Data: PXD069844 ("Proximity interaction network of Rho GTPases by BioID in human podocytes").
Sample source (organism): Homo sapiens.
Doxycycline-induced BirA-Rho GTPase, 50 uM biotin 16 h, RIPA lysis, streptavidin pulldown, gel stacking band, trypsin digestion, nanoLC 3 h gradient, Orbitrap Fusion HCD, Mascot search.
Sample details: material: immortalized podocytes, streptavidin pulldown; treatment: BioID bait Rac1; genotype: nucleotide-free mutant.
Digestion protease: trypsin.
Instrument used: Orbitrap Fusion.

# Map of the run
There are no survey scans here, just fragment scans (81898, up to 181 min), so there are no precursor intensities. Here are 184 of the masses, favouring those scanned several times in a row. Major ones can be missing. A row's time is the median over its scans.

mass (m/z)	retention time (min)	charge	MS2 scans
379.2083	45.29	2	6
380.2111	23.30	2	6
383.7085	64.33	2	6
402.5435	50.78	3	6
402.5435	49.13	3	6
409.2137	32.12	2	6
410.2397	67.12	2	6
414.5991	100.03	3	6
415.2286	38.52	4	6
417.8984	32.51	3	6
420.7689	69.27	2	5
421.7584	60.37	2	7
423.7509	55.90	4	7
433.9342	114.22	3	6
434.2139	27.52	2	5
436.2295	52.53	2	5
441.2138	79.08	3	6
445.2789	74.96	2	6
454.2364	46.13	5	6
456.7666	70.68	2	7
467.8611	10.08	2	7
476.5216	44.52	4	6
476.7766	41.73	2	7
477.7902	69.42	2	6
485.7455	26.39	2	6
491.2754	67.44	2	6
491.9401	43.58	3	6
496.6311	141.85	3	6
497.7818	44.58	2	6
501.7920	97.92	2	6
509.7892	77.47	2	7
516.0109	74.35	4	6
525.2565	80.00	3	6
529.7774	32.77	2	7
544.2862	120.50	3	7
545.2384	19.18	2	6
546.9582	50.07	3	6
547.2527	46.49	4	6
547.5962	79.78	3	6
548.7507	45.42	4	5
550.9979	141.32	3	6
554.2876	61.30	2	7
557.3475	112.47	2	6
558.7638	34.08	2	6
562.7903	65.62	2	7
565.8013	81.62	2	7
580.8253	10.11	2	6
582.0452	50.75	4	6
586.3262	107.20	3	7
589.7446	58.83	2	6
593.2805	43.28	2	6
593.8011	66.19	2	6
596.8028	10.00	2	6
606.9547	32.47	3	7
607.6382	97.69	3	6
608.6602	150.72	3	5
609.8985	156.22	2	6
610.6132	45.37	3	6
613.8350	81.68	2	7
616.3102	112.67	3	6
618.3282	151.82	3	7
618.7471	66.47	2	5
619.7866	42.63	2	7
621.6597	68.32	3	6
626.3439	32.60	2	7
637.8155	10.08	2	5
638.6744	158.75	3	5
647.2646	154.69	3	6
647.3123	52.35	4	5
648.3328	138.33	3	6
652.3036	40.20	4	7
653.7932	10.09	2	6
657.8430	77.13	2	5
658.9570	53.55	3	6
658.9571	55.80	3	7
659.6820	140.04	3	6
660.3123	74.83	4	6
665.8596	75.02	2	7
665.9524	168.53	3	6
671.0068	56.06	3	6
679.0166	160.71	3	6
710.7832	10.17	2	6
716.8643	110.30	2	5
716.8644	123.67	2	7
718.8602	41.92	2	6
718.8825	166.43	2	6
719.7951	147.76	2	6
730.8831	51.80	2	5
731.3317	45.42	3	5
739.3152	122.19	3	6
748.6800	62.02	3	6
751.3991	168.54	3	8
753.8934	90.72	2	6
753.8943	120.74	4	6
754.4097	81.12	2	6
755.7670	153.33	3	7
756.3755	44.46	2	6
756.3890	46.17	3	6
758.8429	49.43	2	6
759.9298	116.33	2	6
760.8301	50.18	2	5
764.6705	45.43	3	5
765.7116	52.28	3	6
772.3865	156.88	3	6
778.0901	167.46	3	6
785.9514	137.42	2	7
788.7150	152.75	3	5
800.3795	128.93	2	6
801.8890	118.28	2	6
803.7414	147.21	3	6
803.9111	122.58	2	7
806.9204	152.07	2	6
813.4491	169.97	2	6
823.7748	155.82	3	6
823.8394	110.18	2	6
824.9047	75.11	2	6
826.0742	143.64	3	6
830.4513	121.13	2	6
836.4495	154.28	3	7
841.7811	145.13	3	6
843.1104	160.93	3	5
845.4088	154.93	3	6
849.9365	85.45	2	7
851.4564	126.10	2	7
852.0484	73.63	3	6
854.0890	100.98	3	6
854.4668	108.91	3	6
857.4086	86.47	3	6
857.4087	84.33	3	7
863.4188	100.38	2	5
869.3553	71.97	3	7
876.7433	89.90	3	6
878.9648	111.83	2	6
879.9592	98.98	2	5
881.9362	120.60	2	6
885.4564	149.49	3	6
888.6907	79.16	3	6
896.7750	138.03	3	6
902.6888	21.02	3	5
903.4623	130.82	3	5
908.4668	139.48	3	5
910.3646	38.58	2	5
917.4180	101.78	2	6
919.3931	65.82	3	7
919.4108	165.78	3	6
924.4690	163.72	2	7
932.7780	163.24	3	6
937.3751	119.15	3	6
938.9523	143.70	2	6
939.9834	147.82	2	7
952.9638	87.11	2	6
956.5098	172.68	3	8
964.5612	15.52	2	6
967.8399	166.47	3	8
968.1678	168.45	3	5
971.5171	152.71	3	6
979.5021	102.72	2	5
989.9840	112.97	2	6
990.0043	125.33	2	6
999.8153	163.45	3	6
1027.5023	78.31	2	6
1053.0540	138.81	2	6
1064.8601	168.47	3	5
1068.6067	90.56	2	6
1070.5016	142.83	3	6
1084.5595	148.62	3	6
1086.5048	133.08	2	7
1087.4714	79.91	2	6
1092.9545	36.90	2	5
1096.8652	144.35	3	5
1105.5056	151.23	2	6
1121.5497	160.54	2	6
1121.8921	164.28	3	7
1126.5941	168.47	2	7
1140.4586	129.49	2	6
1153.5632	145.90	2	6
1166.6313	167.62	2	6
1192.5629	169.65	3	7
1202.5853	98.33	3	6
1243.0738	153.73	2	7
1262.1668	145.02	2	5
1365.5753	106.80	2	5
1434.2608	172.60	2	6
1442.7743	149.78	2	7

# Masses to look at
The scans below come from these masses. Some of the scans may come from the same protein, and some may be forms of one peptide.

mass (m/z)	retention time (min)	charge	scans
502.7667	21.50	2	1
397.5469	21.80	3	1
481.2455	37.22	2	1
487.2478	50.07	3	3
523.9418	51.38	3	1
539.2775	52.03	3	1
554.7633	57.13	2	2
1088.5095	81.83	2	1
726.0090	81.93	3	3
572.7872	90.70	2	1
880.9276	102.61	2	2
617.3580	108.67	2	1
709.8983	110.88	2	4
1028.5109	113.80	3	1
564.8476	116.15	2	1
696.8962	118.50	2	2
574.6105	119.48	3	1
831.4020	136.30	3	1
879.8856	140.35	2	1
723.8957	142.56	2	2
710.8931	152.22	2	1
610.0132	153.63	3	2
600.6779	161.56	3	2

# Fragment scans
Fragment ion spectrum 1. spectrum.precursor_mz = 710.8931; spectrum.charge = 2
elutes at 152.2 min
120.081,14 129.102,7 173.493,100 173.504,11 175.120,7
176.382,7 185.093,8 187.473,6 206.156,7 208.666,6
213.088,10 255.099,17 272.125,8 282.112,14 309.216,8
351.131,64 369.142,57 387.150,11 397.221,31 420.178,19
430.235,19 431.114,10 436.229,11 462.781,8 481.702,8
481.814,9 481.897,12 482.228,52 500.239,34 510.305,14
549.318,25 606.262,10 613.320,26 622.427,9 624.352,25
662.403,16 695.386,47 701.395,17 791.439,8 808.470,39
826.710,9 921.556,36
ID: (fo)-SPSSLLIANLHLQ
Certainty: moderate
Close rivals: SPSS(fo)LLIANLHLQ - very weak; SPS(fo)SLLIANLHLQ - very weak
The fragments leave the site open.
From: Protein FAM91A1 (FAM91A1, Q658Y4)
Peak labels (top candidate): a(2) at 185.093 | b(2) at 213.088 | a(3) at 272.125 | b(3)-H2O at 282.112 | b(4)-H2O at 369.142 | b(4) at 387.150 | y(3) at 397.221 | internal-ANLH at 436.229 | b(5)-H2O at 482.228 | b(5) at 500.239 | y(4) at 510.305 | b(6) at 613.320 | y(5) at 624.352 | y(6) at 695.386 | y(7)-NH3 at 791.439 | y(7) at 808.470 | y(8) at 921.556

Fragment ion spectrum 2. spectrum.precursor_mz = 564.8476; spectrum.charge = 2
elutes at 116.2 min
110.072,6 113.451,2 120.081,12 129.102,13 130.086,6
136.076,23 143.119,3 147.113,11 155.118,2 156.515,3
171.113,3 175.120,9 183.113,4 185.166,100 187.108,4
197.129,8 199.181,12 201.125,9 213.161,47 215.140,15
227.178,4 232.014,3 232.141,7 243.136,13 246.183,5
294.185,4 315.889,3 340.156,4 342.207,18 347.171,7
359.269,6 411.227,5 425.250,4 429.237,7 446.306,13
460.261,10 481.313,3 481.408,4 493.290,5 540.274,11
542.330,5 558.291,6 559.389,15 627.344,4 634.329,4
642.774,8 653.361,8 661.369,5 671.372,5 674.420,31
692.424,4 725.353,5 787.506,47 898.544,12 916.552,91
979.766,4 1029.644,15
ID: VLEIDLSLVK
Certainty: very strong
From: Protein FAM91A1 (FAM91A1, Q658Y4)
Peak labels: y(1)-H2O at 129.102 | y(1)-NH3 at 130.086 | y(1) at 147.113 | internal-LS-H2O at 183.113 | a(2) at 185.166 | internal-LS at 201.125 | b(2) at 213.161 | internal-LE-CO at 215.140 | internal-LE at 243.136 | y(2) at 246.183 | b(3) at 342.207 | y(3) at 359.269 | internal-IDLS at 429.237 | y(4) at 446.306 | y(5) at 559.389 | y(6) at 674.420 | y(7) at 787.506 | y(8)-H2O at 898.544 | y(8) at 916.552 | y(9) at 1029.644

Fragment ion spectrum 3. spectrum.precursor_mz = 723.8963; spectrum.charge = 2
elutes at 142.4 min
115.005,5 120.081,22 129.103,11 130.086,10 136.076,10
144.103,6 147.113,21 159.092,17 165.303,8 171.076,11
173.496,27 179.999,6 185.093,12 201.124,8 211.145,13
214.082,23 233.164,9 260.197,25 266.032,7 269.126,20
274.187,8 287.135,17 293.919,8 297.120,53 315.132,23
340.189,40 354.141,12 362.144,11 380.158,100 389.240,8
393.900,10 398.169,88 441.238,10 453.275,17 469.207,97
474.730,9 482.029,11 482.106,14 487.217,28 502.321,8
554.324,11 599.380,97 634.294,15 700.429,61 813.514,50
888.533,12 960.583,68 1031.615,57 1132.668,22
ID: (fo)-ANTTAFLTPLEIK
Certainty: strong
From: CD2-associated protein (CD2AP, Q9Y5K6)
Peak labels: Imm-F at 120.081 | y(1)-H2O at 129.103 | y(1)-NH3 at 130.086 | y(1) at 147.113 | internal-PL at 211.145 | b(2) at 214.082 | y(2) at 260.197 | a(3) at 287.135 | b(3)-H2O at 297.120 | b(3) at 315.132 | internal-PLE at 340.189 | y(3) at 389.240 | b(4)-H2O at 398.169 | internal-TPLE at 441.238 | internal-PLEI at 453.275 | b(5)-H2O at 469.207 | b(5) at 487.217 | y(4) at 502.321 | y(5) at 599.380 | b(6) at 634.294 | y(6) at 700.429 | y(7) at 813.514 | y(8) at 960.583 | y(9) at 1031.615 | y(10) at 1132.668

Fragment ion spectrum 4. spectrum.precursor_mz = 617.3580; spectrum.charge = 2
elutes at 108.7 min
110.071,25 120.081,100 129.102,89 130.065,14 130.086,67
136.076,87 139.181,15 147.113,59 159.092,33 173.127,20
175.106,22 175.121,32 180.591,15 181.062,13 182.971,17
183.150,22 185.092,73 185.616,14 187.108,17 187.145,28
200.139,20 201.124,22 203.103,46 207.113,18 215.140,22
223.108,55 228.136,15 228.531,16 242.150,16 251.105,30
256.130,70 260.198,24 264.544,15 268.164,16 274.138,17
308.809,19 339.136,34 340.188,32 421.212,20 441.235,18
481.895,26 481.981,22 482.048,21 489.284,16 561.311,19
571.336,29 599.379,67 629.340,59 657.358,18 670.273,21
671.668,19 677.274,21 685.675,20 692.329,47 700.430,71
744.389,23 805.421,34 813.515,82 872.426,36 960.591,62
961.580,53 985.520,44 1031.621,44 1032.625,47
Compared with scan 3, this peptide measures about 213.08 Da lighter. Shared peaks include scan 3's y(1), y(2), y(5), y(6), y(7), y(8) and y(9). Shifted by that mass: that scan's b(5) to 274.138 (b(3) here), b(6) to 421.212 (b(4) here).
ID: TTAFLTPLEIK
Certainty: very strong
From: CD2-associated protein (CD2AP, Q9Y5K6)
Peak labels: Imm-F at 120.081 | y(1)-H2O at 129.102 | y(1)-NH3 at 130.086 | y(1) at 147.113 | a(2) at 175.106 | b(2)-H2O at 185.092 | b(2) at 203.103 | b(3)-H2O at 256.130 | y(2) at 260.198 | b(3) at 274.138 | internal-PLE at 340.188 | b(4) at 421.212 | internal-TPLE at 441.235 | y(5) at 599.379 | y(6) at 700.430 | y(7) at 813.515 | y(8) at 960.591 | y(9) at 1031.621 | y(9) iso1 at 1032.625

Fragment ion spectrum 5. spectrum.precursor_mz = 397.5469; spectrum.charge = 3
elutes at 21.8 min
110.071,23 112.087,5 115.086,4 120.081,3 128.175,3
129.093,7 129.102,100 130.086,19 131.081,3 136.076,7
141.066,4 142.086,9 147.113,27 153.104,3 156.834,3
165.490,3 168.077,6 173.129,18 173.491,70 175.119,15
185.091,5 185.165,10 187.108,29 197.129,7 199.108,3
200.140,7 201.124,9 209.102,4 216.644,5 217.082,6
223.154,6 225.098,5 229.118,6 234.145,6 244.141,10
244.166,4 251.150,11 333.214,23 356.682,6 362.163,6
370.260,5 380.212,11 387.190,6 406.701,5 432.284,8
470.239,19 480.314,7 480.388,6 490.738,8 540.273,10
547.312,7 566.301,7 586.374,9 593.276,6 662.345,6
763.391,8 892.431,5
ID: AKVETDDVK(cm)K
Certainty: moderate
From: CD2-associated protein (CD2AP, Q9Y5K6), if the peptide is right
Peak labels: y(1)-H2O at 129.102 | y(1)-NH3 at 130.086 | y(1) at 147.113 | b(2) at 200.140 | y(3)++ at 216.644 | y(2) at 333.214 | y(3) at 432.284 | y(4) at 547.312 | y(5) at 662.345 | y(6) at 763.391 | y(7) at 892.431

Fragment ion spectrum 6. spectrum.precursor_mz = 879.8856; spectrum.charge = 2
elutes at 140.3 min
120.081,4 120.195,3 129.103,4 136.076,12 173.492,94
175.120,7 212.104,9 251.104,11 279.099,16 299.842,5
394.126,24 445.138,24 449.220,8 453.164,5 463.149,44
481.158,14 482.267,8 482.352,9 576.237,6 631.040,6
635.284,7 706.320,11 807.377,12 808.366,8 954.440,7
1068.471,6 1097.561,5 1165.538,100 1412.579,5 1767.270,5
ID: (fo)-SYDSLPNFTAADC(cm)LR
Certainty: moderate
Close rivals: S(fo)YDSLPNFTAADC(cm)LR - very weak
The fragments leave the site open.
From: Protein FAM91A1 (FAM91A1, Q658Y4)
Peak labels (top candidate): Imm-F at 120.081 | Imm-Y at 136.076 | y(1) at 175.120 | internal-PN at 212.104 | a(2) at 251.104 | b(2) at 279.099 | b(3) at 394.126 | y(3) at 449.220 | a(4) at 453.164 | b(4)-H2O at 463.149 | b(4) at 481.158 | b(5)-H2O at 576.237 | y(5) at 635.284 | y(6) at 706.320 | y(7) at 807.377 | y(8) at 954.440 | y(10) at 1165.538

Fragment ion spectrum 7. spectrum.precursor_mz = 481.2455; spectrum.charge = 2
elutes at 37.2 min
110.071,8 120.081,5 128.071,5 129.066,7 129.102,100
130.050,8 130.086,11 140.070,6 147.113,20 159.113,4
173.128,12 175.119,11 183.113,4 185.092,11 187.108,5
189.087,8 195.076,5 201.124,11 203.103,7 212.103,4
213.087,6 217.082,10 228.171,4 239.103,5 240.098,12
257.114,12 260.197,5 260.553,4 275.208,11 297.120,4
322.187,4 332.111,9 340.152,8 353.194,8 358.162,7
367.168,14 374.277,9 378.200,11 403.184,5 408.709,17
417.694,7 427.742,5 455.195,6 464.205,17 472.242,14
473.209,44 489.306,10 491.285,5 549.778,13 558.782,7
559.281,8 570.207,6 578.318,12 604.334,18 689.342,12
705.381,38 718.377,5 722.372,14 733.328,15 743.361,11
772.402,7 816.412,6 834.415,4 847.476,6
ID: (fo)-VETDDVKK
Certainty: moderate
From: CD2-associated protein (CD2AP, Q9Y5K6), if the peptide is right
Peak labels: b(1) at 128.071 | y(1)-H2O at 129.102 | y(1)-NH3 at 130.086 | y(1) at 147.113 | b(2)-H2O at 239.103 | b(2) at 257.114 | y(2) at 275.208 | internal-TDD at 332.111 | b(3)-H2O at 340.152 | y(6)++ at 353.194 | b(3) at 358.162 | y(3) at 374.277 | y(7)-H2O++ at 408.709 | p-H2O++ at 472.242 | y(4) at 489.306 | b(5)-H2O at 570.207 | y(5) at 604.334 | y(6) at 705.381 | y(7)-H2O at 816.412 | y(7) at 834.415

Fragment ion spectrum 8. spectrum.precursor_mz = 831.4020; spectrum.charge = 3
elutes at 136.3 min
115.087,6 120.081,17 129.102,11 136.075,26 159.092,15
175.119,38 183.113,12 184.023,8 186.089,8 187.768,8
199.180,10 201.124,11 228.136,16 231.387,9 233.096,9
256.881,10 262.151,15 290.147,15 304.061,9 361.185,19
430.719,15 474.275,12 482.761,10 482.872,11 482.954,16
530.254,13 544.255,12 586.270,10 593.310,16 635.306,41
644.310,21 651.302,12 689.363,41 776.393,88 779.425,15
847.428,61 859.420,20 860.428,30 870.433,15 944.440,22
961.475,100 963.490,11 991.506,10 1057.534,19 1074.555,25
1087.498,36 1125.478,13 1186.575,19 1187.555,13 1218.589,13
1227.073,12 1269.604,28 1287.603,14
ID: VDLQHLC(cm)GYVTMLNASSQLADR
Certainty: very strong
From: Protein FAM91A1 (FAM91A1, Q658Y4)
Peak labels: Imm-Y at 136.075 | y(1) at 175.119 | internal-VT-H2O at 183.113 | internal-NA at 186.089 | internal-VT at 201.124 | internal-LN at 228.136 | internal-TM at 233.096 | y(2) at 290.147 | y(3) at 361.185 | y(4) at 474.275 | b(9)++ at 544.255 | b(5) at 593.310 | b(11)-H2O++ at 635.306 | b(11)++ at 644.310 | y(6) at 689.363 | y(7) at 776.393 | y(8) at 847.428 | y(9)-NH3 at 944.440 | y(9) at 961.475 | y(10)-NH3 at 1057.534 | y(10) at 1074.555 | b(9) at 1087.498 | b(10) at 1186.575 | b(11)-H2O at 1269.604 | b(11) at 1287.603

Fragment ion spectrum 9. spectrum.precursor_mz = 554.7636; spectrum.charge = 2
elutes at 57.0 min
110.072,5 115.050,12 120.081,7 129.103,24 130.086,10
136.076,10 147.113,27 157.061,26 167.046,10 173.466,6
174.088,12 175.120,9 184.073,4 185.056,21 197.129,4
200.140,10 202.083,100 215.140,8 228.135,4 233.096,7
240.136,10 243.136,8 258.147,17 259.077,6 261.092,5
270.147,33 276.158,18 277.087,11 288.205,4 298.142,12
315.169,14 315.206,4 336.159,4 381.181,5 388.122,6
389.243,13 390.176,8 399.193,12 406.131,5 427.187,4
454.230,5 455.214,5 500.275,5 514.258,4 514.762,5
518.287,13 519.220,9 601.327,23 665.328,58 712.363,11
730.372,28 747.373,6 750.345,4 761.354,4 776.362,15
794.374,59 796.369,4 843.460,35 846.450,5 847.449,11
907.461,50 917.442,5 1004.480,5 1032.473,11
ID: SNLEM(ox)EIEK
Certainty: very strong
From: CD2-associated protein (CD2AP, Q9Y5K6)
Peak labels: y(1)-H2O at 129.103 | y(1)-NH3 at 130.086 | y(1) at 147.113 | a(2) at 174.088 | b(2)-H2O at 184.073 | b(2)-NH3 at 185.056 | internal-NL-CO at 200.140 | b(2) at 202.083 | internal-LE-CO at 215.140 | internal-NL at 228.135 | internal-LE at 243.136 | y(2)-H2O at 258.147 | internal-EM(ox)-H2O at 259.077 | y(2) at 276.158 | internal-EM(ox) at 277.087 | b(3)-NH3 at 298.142 | b(3) at 315.169 | internal-EM(ox)E-H2O at 388.122 | y(3) at 389.243 | internal-LEM(ox) at 390.176 | internal-EM(ox)E at 406.131 | b(4)-NH3 at 427.187 | y(7)++ at 454.230 | y(4)-H2O at 500.275 | y(4) at 518.287 | internal-LEM(ox)E at 519.220 | y(5)-CH4SO at 601.327 | y(5) at 665.328 | y(6)-CH4SO at 730.372 | y(6)-H2O at 776.362 | y(6) at 794.374 | y(7) at 907.461 | y(8)-NH3 at 1004.480

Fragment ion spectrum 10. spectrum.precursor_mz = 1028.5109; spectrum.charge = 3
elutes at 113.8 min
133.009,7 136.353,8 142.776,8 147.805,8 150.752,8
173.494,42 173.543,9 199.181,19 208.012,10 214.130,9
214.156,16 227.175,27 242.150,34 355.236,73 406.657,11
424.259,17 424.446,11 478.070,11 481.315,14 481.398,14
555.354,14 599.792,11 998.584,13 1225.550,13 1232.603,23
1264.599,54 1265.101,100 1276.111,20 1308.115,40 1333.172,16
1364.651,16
ID: LLQISPSSGTTVTSVVGFSC(cm)DGM(ox)RPEAIR picked at isotope +1
Certainty: weak
From: Mitogen-activated protein kinase kinase kinase kinase 4 (MAP4K4, O95819), if the peptide is right
Peak labels: a(2) at 199.181 | b(2) at 227.175 | b(3) at 355.236 | b(5) at 555.354 | y(24)-CH4SO++ at 1232.603 | y(24)++ at 1264.599 | y(24)++ iso1 at 1265.101 | y(25)-CH4SO++ at 1276.111 | y(25)++ at 1308.115 | y(26)++ at 1364.651

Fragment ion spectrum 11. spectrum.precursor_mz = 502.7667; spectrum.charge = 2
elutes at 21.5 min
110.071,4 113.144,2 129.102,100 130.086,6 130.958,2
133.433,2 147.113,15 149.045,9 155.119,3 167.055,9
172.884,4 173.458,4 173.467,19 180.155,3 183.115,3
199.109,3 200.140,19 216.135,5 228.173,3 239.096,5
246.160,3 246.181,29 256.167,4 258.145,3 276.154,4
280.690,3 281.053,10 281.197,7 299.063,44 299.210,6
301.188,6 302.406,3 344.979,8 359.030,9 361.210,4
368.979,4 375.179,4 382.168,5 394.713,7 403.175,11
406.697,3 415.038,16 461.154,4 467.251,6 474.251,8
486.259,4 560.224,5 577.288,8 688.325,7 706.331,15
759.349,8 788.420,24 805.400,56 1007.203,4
ID: AKVETDDVK
Certainty: very strong
From: CD2-associated protein (CD2AP, Q9Y5K6)
Peak labels: y(1)-H2O at 129.102 | y(1)-NH3 at 130.086 | y(1) at 147.113 | b(2)-NH3 at 183.115 | b(2) at 200.140 | y(2)-H2O at 228.173 | y(2) at 246.181 | b(3)-H2O at 281.197 | b(3) at 299.210 | y(3) at 361.210 | internal-ETDD at 461.154 | y(8)++ at 467.251 | y(5) at 577.288 | y(6)-H2O at 688.325 | y(6) at 706.331 | b(7) at 759.349 | y(7) at 805.400

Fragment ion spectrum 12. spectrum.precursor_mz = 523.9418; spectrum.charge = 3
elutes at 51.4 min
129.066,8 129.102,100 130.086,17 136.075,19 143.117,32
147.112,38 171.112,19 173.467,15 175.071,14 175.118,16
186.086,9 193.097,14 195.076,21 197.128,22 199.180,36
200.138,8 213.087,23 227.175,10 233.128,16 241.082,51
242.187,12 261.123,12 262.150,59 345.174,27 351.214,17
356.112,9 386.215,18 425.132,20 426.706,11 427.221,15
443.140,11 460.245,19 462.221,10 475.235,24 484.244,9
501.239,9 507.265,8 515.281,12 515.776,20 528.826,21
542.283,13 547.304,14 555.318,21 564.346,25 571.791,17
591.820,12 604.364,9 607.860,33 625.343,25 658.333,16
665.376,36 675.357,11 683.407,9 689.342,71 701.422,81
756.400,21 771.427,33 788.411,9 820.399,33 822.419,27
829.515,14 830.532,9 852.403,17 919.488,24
ID: EE(-h2o)DSANLKPSELKK
Certainty: weak
Close rivals: E(-h2o)EDSANLKPSELKK - weak; EED(-h2o)SANLKPSELKK - very weak
The fragments leave the site open.
From: CD2-associated protein (CD2AP, Q9Y5K6)
Peak labels (top candidate): y(1)-H2O at 129.102 | y(1)-NH3 at 130.086 | y(1) at 147.112 | a(2) at 213.087 | b(2) at 241.082 | y(6)++ at 351.214 | b(3) at 356.112 | b(4)-H2O at 425.132 | internal-PSEL at 427.221 | b(4) at 443.140 | y(9)++ at 528.826 | internal-PSELK at 555.318 | y(10)++ at 564.346 | y(5) at 604.364 | y(11)++ at 607.860 | y(12)++ at 665.376 | y(6)-H2O at 683.407 | y(6) at 701.422 | y(7) at 829.515

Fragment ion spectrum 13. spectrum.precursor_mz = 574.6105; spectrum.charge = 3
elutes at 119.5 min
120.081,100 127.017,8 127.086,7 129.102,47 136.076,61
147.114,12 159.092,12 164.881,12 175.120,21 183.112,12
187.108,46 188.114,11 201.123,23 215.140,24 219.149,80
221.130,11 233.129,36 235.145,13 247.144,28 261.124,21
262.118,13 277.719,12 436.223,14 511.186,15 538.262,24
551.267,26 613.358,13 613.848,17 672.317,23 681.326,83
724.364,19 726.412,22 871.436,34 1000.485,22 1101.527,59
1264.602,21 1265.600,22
ID: VFNPYTEFK(cm)EFSR
Certainty: moderate
From: EF-hand domain-containing protein D2 (EFHD2, Q96C19), if the peptide is right
Peak labels: Imm-F at 120.081 | Imm-Y at 136.076 | y(1) at 175.120 | a(2) at 219.149 | b(2) at 247.144 | y(4)-NH3++ at 261.124 | internal-FN at 262.118 | y(6)++ at 436.223 | y(4) at 538.262 | y(8)++ at 551.267 | y(10)-H2O++ at 672.317 | y(10)++ at 681.326 | y(5) at 724.364 | y(6) at 871.436 | y(7) at 1000.485 | y(8) at 1101.527 | y(9) at 1264.602 | y(9) iso1 at 1265.600

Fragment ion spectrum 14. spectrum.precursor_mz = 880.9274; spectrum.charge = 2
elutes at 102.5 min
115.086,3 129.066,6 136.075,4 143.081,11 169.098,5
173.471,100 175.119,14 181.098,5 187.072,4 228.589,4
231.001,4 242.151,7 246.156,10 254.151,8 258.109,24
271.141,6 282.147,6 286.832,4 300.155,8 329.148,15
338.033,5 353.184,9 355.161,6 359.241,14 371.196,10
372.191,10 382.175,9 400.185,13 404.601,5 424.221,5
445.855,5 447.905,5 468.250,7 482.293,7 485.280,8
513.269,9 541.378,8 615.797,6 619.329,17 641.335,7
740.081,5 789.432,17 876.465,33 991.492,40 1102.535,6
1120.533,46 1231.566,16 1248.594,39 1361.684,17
ID: AAAGELQEDSGLC(cm)VLAR
Certainty: very strong
From: EF-hand domain-containing protein D2 (EFHD2, Q96C19)
Peak labels: a(2) at 115.086 | internal-AG at 129.066 | b(2) at 143.081 | y(1) at 175.119 | internal-GE at 187.072 | internal-LQ at 242.151 | y(2) at 246.156 | internal-QE at 258.109 | b(4) at 271.141 | internal-GEL-H2O at 282.147 | internal-GEL at 300.155 | internal-AAGE at 329.148 | internal-ELQ-H2O at 353.184 | y(3) at 359.241 | internal-ELQ at 371.196 | a(5) at 372.191 | b(5)-H2O at 382.175 | b(5) at 400.185 | b(6) at 513.269 | y(11)-H2O++ at 615.797 | y(5) at 619.329 | b(7) at 641.335 | y(7) at 789.432 | y(8) at 876.465 | y(9) at 991.492 | y(10)-H2O at 1102.535 | y(10) at 1120.533 | y(11)-NH3 at 1231.566 | y(11) at 1248.594 | y(12) at 1361.684

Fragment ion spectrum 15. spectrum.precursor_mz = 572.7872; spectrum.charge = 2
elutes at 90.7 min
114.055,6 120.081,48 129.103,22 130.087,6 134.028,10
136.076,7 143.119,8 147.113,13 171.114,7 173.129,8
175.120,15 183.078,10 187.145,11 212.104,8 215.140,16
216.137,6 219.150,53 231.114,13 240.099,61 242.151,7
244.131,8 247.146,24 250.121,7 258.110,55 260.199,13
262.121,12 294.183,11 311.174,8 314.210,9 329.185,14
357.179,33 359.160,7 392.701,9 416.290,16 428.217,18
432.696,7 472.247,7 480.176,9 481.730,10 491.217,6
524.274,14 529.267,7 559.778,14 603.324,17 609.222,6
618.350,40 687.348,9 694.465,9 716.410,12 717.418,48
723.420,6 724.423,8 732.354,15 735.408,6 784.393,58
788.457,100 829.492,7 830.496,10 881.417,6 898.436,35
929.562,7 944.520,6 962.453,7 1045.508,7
ID: VFNPYTEFK
Certainty: very strong
From: EF-hand domain-containing protein D2 (EFHD2, Q96C19)
Peak labels: Imm-F at 120.081 | y(1)-H2O at 129.103 | y(1)-NH3 at 130.087 | Imm-Y at 136.076 | y(1) at 147.113 | a(2) at 219.150 | b(2) at 247.146 | y(2) at 294.183 | y(6)++ at 392.701 | internal-PYTE at 491.217 | y(4) at 524.274 | y(6) at 784.393 | y(7)-NH3 at 881.417 | y(7) at 898.436 | y(8) at 1045.508
Probable co-eluting peptide: TLVLIGASGVGR/2 at m/z 571.85, with y(1) at 175.120 | b(2) at 215.140 | b(3) at 314.210 | y(7) at 603.324 | y(8) at 716.410 | y(9) at 829.492

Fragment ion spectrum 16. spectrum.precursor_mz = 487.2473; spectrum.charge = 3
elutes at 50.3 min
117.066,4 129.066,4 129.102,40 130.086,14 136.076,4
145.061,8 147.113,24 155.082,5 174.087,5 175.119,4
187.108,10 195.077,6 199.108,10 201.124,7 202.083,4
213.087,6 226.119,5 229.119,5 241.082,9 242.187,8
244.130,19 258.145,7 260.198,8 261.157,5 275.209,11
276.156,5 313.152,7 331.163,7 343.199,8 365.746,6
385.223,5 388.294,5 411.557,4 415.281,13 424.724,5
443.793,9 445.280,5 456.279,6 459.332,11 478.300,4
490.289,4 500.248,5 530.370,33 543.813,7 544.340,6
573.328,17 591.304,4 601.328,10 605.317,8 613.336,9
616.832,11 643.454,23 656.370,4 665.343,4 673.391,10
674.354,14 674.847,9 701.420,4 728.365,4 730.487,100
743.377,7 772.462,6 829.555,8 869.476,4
ID: EEDSANLKPSELK
Certainty: strong
From: CD2-associated protein (CD2AP, Q9Y5K6)
Peak labels: y(1)-H2O at 129.102 | y(1)-NH3 at 130.086 | y(1) at 147.113 | b(2)-H2O at 241.082 | y(2)-H2O at 242.187 | y(2) at 260.198 | y(10)++ at 543.813 | y(5) at 573.328 | y(11)++ at 601.328 | y(6) at 701.420
Probable co-eluting peptide: SGVSLAALKK/2 at m/z 487.31, with b(2) at 145.061 | b(3) at 244.130 | y(2) at 275.209 | b(4) at 331.163 | y(3) at 388.294 | y(4) at 459.332 | y(5) at 530.370 | y(6) at 643.454 | y(7) at 730.487 | y(8) at 829.555

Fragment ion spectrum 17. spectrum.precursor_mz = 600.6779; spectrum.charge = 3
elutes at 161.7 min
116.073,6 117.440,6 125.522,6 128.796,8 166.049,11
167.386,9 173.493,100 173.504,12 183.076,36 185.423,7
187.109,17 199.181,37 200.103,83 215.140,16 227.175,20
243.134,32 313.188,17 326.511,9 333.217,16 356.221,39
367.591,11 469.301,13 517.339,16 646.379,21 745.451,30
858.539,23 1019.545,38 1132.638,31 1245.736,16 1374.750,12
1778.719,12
ID: AQIIELLC(cm)IVEALK(cm)K
Certainty: weak
Close rivals: AQIIELLC(cm)IVEALKK(cm) - very weak
The fragments leave the site open.
From: CD2-associated protein (CD2AP, Q9Y5K6), if the peptide is right
Peak labels (top candidate): b(2)-NH3 at 183.076 | internal-II-CO at 199.181 | b(2) at 200.103 | y(3)-NH3++ at 215.140 | internal-II at 227.175 | internal-IE at 243.134 | b(3) at 313.188 | y(2) at 333.217 | internal-IIE at 356.221 | y(4) at 517.339 | y(5) at 646.379 | y(6) at 745.451 | y(7) at 858.539 | y(8) at 1019.545 | y(9) at 1132.638 | y(10) at 1245.736 | y(11) at 1374.750

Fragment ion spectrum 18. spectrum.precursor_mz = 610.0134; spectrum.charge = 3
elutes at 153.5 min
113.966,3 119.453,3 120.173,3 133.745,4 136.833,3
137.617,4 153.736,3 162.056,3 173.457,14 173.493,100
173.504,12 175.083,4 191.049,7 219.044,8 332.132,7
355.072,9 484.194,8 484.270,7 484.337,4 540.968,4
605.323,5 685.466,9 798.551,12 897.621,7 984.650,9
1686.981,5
ID: GC(cm)IVDANLSVLNLVIVK
Certainty: strong
From: Small ribosomal subunit protein eS6 (RPS6, P62753)
Peak labels: a(2) at 191.049 | b(2) at 219.044 | b(3) at 332.132 | y(6) at 685.466 | y(7) at 798.551 | y(8) at 897.621 | y(9) at 984.650

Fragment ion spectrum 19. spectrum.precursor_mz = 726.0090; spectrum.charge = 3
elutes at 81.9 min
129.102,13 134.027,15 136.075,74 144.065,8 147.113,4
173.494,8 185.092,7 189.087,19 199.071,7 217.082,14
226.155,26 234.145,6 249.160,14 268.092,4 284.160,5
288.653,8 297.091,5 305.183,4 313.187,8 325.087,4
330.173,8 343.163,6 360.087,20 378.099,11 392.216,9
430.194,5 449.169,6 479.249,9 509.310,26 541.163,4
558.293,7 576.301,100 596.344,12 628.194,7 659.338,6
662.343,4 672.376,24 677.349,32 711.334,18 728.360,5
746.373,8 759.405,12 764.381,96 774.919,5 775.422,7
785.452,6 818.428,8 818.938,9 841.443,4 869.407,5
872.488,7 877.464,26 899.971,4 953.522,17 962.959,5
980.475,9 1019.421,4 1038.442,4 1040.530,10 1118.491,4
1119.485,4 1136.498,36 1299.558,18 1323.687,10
ID: DTC(cm)YSPKPSVYLSTPSSASK
Certainty: very strong
From: CD2-associated protein (CD2AP, Q9Y5K6)
Peak labels: y(1)-H2O at 129.102 | Imm-Y at 136.075 | y(1) at 147.113 | internal-SP at 185.092 | a(2) at 189.087 | b(2)-H2O at 199.071 | b(2) at 217.082 | internal-PK at 226.155 | y(2) at 234.145 | internal-PSV at 284.160 | y(6)++ at 288.653 | internal-C(cm)Y-CO at 297.091 | y(3) at 305.183 | internal-SPK at 313.187 | internal-C(cm)Y at 325.087 | y(7)-H2O++ at 330.173 | internal-PSSA at 343.163 | b(3)-H2O at 360.087 | b(3) at 378.099 | y(4) at 392.216 | internal-PSSAS at 430.194 | y(5) at 479.249 | internal-PKPSV at 509.310 | b(4) at 541.163 | y(6)-H2O at 558.293 | y(6) at 576.301 | b(5) at 628.194 | y(7)-H2O at 659.338 | y(13)++ at 662.343 | internal-PKPSVY at 672.376 | y(7) at 677.349 | y(8)-H2O at 746.373 | y(8) at 764.381 | y(15)++ at 774.919 | y(15)++ iso1 at 775.422 | y(16)++ at 818.428 | y(9) at 877.464 | y(17)++ at 899.971 | y(18)++ at 980.475 | b(9)-H2O at 1019.421 | y(10) at 1040.530 | b(10)-H2O at 1118.491 | b(10)-H2O iso1 at 1119.485 | b(10) at 1136.498 | b(11) at 1299.558 | y(13) at 1323.687

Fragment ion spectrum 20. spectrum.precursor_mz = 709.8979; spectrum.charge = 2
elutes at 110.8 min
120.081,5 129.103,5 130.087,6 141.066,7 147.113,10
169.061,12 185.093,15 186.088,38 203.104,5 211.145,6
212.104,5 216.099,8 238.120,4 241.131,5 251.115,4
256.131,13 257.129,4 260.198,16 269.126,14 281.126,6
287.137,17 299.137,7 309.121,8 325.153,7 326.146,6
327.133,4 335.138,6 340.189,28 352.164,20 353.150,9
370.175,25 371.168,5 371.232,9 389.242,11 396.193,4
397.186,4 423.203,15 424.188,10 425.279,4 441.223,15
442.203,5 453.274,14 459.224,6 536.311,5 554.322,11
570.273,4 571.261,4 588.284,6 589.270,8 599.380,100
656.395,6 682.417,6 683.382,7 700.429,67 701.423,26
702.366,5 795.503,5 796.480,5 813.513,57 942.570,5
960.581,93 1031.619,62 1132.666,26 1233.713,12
Relative to scan 3, the neutral mass is about 28.00 Da lighter. Recurring here: that scan's y(2), y(3), y(5), y(6), y(7), y(8), y(9) and y(10). Shifted by that mass: scan 3's b(2) to 186.088, b(3) to 287.137, b(5) to 459.224.
ID: ANTTAFLTPLEIK
Certainty: very strong
From: CD2-associated protein (CD2AP, Q9Y5K6)
Peak labels: Imm-F at 120.081 | y(1)-H2O at 129.103 | y(1)-NH3 at 130.087 | y(1) at 147.113 | b(2)-NH3 at 169.061 | internal-TT-H2O at 185.093 | b(2) at 186.088 | internal-TT at 203.104 | internal-PL at 211.145 | internal-NT at 216.099 | y(2) at 260.198 | b(3)-H2O at 269.126 | b(3) at 287.137 | internal-PLE at 340.189 | b(4)-H2O at 370.175 | y(3)-H2O at 371.232 | y(3) at 389.242 | internal-LTPL at 425.279 | internal-PLEI at 453.274 | b(5) at 459.224 | b(6)-H2O at 588.284 | b(6)-NH3 at 589.270 | y(5) at 599.380 | y(6)-H2O at 682.417 | y(6) at 700.429 | y(7)-H2O at 795.503 | y(7)-NH3 at 796.480 | y(7) at 813.513 | y(8)-H2O at 942.570 | y(8) at 960.581 | y(9) at 1031.619 | y(10) at 1132.666 | y(11) at 1233.713

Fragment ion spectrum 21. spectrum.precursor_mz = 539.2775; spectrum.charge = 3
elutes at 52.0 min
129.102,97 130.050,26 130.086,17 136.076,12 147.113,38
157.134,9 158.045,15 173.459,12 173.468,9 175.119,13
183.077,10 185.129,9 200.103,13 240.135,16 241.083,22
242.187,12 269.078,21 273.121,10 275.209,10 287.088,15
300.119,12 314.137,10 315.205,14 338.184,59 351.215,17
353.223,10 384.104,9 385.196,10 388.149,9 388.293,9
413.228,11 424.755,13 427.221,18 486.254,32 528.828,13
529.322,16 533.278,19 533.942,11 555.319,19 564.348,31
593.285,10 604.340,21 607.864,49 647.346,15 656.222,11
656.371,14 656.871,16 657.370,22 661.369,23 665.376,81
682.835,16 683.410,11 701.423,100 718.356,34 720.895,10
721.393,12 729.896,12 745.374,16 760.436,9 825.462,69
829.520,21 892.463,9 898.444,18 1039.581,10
ID: (fo)-EEDSANLKPSELKK
Certainty: strong
From: CD2-associated protein (CD2AP, Q9Y5K6)
Peak labels: y(1)-H2O at 129.102 | a(1) at 130.050 | y(1)-NH3 at 130.086 | y(1) at 147.113 | b(1) at 158.045 | internal-LK at 242.187 | b(2)-H2O at 269.078 | internal-SAN at 273.121 | y(2) at 275.209 | b(2) at 287.088 | internal-PSE at 314.137 | y(6)++ at 351.215 | b(3)-H2O at 384.104 | internal-DSAN at 388.149 | y(3) at 388.293 | internal-PSEL at 427.221 | y(9)++ at 528.828 | p-H2O+++ at 533.278 | internal-PSELK at 555.319 | y(10)++ at 564.348 | y(11)++ at 607.864 | b(6)-H2O at 656.222 | y(12)-H2O++ at 656.371 | y(12)-NH3++ at 656.871 | y(12)-NH3++ iso1 at 657.370 | y(12)++ at 665.376 | y(6)-H2O at 683.410 | y(6) at 701.423 | y(13)-H2O++ at 720.895 | y(13)-NH3++ at 721.393 | y(13)++ at 729.896 | y(7) at 829.520

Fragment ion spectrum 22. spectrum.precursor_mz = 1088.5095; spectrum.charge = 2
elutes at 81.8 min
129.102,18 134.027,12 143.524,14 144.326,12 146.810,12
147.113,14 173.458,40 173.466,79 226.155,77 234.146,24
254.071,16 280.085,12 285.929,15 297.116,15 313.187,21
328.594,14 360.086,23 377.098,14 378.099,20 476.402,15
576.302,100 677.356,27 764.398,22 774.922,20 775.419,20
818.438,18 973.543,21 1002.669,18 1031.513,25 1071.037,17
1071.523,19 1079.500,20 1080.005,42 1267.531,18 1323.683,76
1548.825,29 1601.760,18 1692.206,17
The same neutral mass as scan 19, in a different charge state and at about the same time. The peaks in common include that scan's b(3), y(1), y(2), y(6), y(7), y(13), y(15)++ and y(16)++.
ID: DTC(cm)YSPKPSVYLSTPSSASK
Certainty: strong
From: CD2-associated protein (CD2AP, Q9Y5K6)
Peak labels: y(1)-H2O at 129.102 | y(1) at 147.113 | internal-PK at 226.155 | y(2) at 234.146 | internal-SPK at 313.187 | b(3)-H2O at 360.086 | b(3) at 378.099 | y(6) at 576.302 | y(7) at 677.356 | y(15)++ at 774.922 | y(15)++ iso1 at 775.419 | y(16)++ at 818.438 | p-NH3++ at 1080.005 | y(13) at 1323.683 | y(15) at 1548.825

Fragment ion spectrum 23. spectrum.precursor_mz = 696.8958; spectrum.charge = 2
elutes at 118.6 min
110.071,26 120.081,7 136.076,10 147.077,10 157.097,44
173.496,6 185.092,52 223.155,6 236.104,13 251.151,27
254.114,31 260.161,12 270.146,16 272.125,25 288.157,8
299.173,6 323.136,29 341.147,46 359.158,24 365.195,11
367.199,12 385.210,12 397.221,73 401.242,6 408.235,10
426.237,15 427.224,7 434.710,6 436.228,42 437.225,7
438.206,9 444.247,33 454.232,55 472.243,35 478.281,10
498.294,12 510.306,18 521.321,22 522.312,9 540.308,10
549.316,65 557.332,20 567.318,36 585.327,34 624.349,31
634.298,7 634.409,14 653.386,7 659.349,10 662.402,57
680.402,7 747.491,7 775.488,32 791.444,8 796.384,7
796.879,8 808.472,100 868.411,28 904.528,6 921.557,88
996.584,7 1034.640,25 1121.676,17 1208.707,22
ID: SPSSLLIANLHLQ
Certainty: very strong
From: Protein FAM91A1 (FAM91A1, Q658Y4)
Peak labels: Imm-H at 110.071 | y(1) at 147.077 | a(2) at 157.097 | b(2) at 185.092 | internal-LH-CO at 223.155 | internal-LH at 251.151 | b(3)-H2O at 254.114 | y(2) at 260.161 | internal-SSL-H2O at 270.146 | b(3) at 272.125 | internal-SSL at 288.157 | internal-IAN at 299.173 | b(4)-H2O at 341.147 | b(4) at 359.158 | internal-NLH at 365.195 | internal-PSSL at 385.210 | y(3) at 397.221 | internal-SSLL at 401.242 | a(5) at 444.247 | b(5)-H2O at 454.232 | b(5) at 472.243 | internal-NLHL at 478.281 | internal-PSSLL at 498.294 | y(4) at 510.306 | a(6) at 557.332 | b(11)++ at 567.318 | b(6) at 585.327 | y(5) at 624.349 | y(12)++ at 653.386 | b(7)-H2O at 680.402 | y(7)-NH3 at 791.444 | y(7) at 808.472 | y(8)-NH3 at 904.528 | y(8) at 921.557 | b(10) at 996.584 | y(9) at 1034.640 | y(10) at 1121.676 | y(11) at 1208.707

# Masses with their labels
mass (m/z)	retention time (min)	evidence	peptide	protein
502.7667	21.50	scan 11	AKVETDDVK	CD2AP
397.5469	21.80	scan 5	AKVETDDVK(cm)K (uncertain)	CD2AP, if the peptide is right
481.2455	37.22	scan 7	(fo)-VETDDVKK (uncertain)	CD2AP, if the peptide is right
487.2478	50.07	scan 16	EEDSANLKPSELK	CD2AP
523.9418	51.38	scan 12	EE(-h2o)DSANLKPSELKK (site uncertain)	CD2AP
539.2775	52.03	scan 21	(fo)-EEDSANLKPSELKK	CD2AP
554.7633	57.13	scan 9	SNLEM(ox)EIEK	CD2AP
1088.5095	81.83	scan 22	DTC(cm)YSPKPSVYLSTPSSASK	CD2AP
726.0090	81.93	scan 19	DTC(cm)YSPKPSVYLSTPSSASK	CD2AP
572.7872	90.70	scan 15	VFNPYTEFK	EFHD2
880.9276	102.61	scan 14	AAAGELQEDSGLC(cm)VLAR	EFHD2
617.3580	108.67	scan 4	TTAFLTPLEIK	CD2AP
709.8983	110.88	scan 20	ANTTAFLTPLEIK	CD2AP
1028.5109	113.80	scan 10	LLQISPSSGTTVTSVVGFSC(cm)DGM(ox)RPEAIR picked at isotope +1 (uncertain)	MAP4K4, if the peptide is right
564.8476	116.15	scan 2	VLEIDLSLVK	FAM91A1
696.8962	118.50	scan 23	SPSSLLIANLHLQ	FAM91A1
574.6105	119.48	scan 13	VFNPYTEFK(cm)EFSR (uncertain)	EFHD2, if the peptide is right
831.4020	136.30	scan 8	VDLQHLC(cm)GYVTMLNASSQLADR	FAM91A1
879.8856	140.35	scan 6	(fo)-SYDSLPNFTAADC(cm)LR (site uncertain)	FAM91A1
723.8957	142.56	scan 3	(fo)-ANTTAFLTPLEIK	CD2AP
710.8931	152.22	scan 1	(fo)-SPSSLLIANLHLQ (site uncertain)	FAM91A1
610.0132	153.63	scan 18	GC(cm)IVDANLSVLNLVIVK	RPS6
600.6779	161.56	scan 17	AQIIELLC(cm)IVEALK(cm)K (only a guess)	CD2AP, if the peptide is right

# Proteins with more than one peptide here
- Scans 1, 2, 6, 8 and 23: 4 peptides of Protein FAM91A1 (FAM91A1, Q658Y4). These scans cover residues 111-125, 274-283, 647-668 and 826-838 of its 838 residues.
- Scans 3, 4, 9, 11, 12, 16, 19, 20, 21 and 22: 7 peptides of CD2-associated protein (CD2AP, Q9Y5K6). These scans cover residues 524-579 and 623-631 of its 639 residues. Scans 5, 7 and 17 may belong here too.
- Scans 14 and 15: 2 peptides of EF-hand domain-containing protein D2 (EFHD2, Q96C19). These scans cover residues 79-87 and 160-176 of its 240 residues. Scan 13 may belong here too.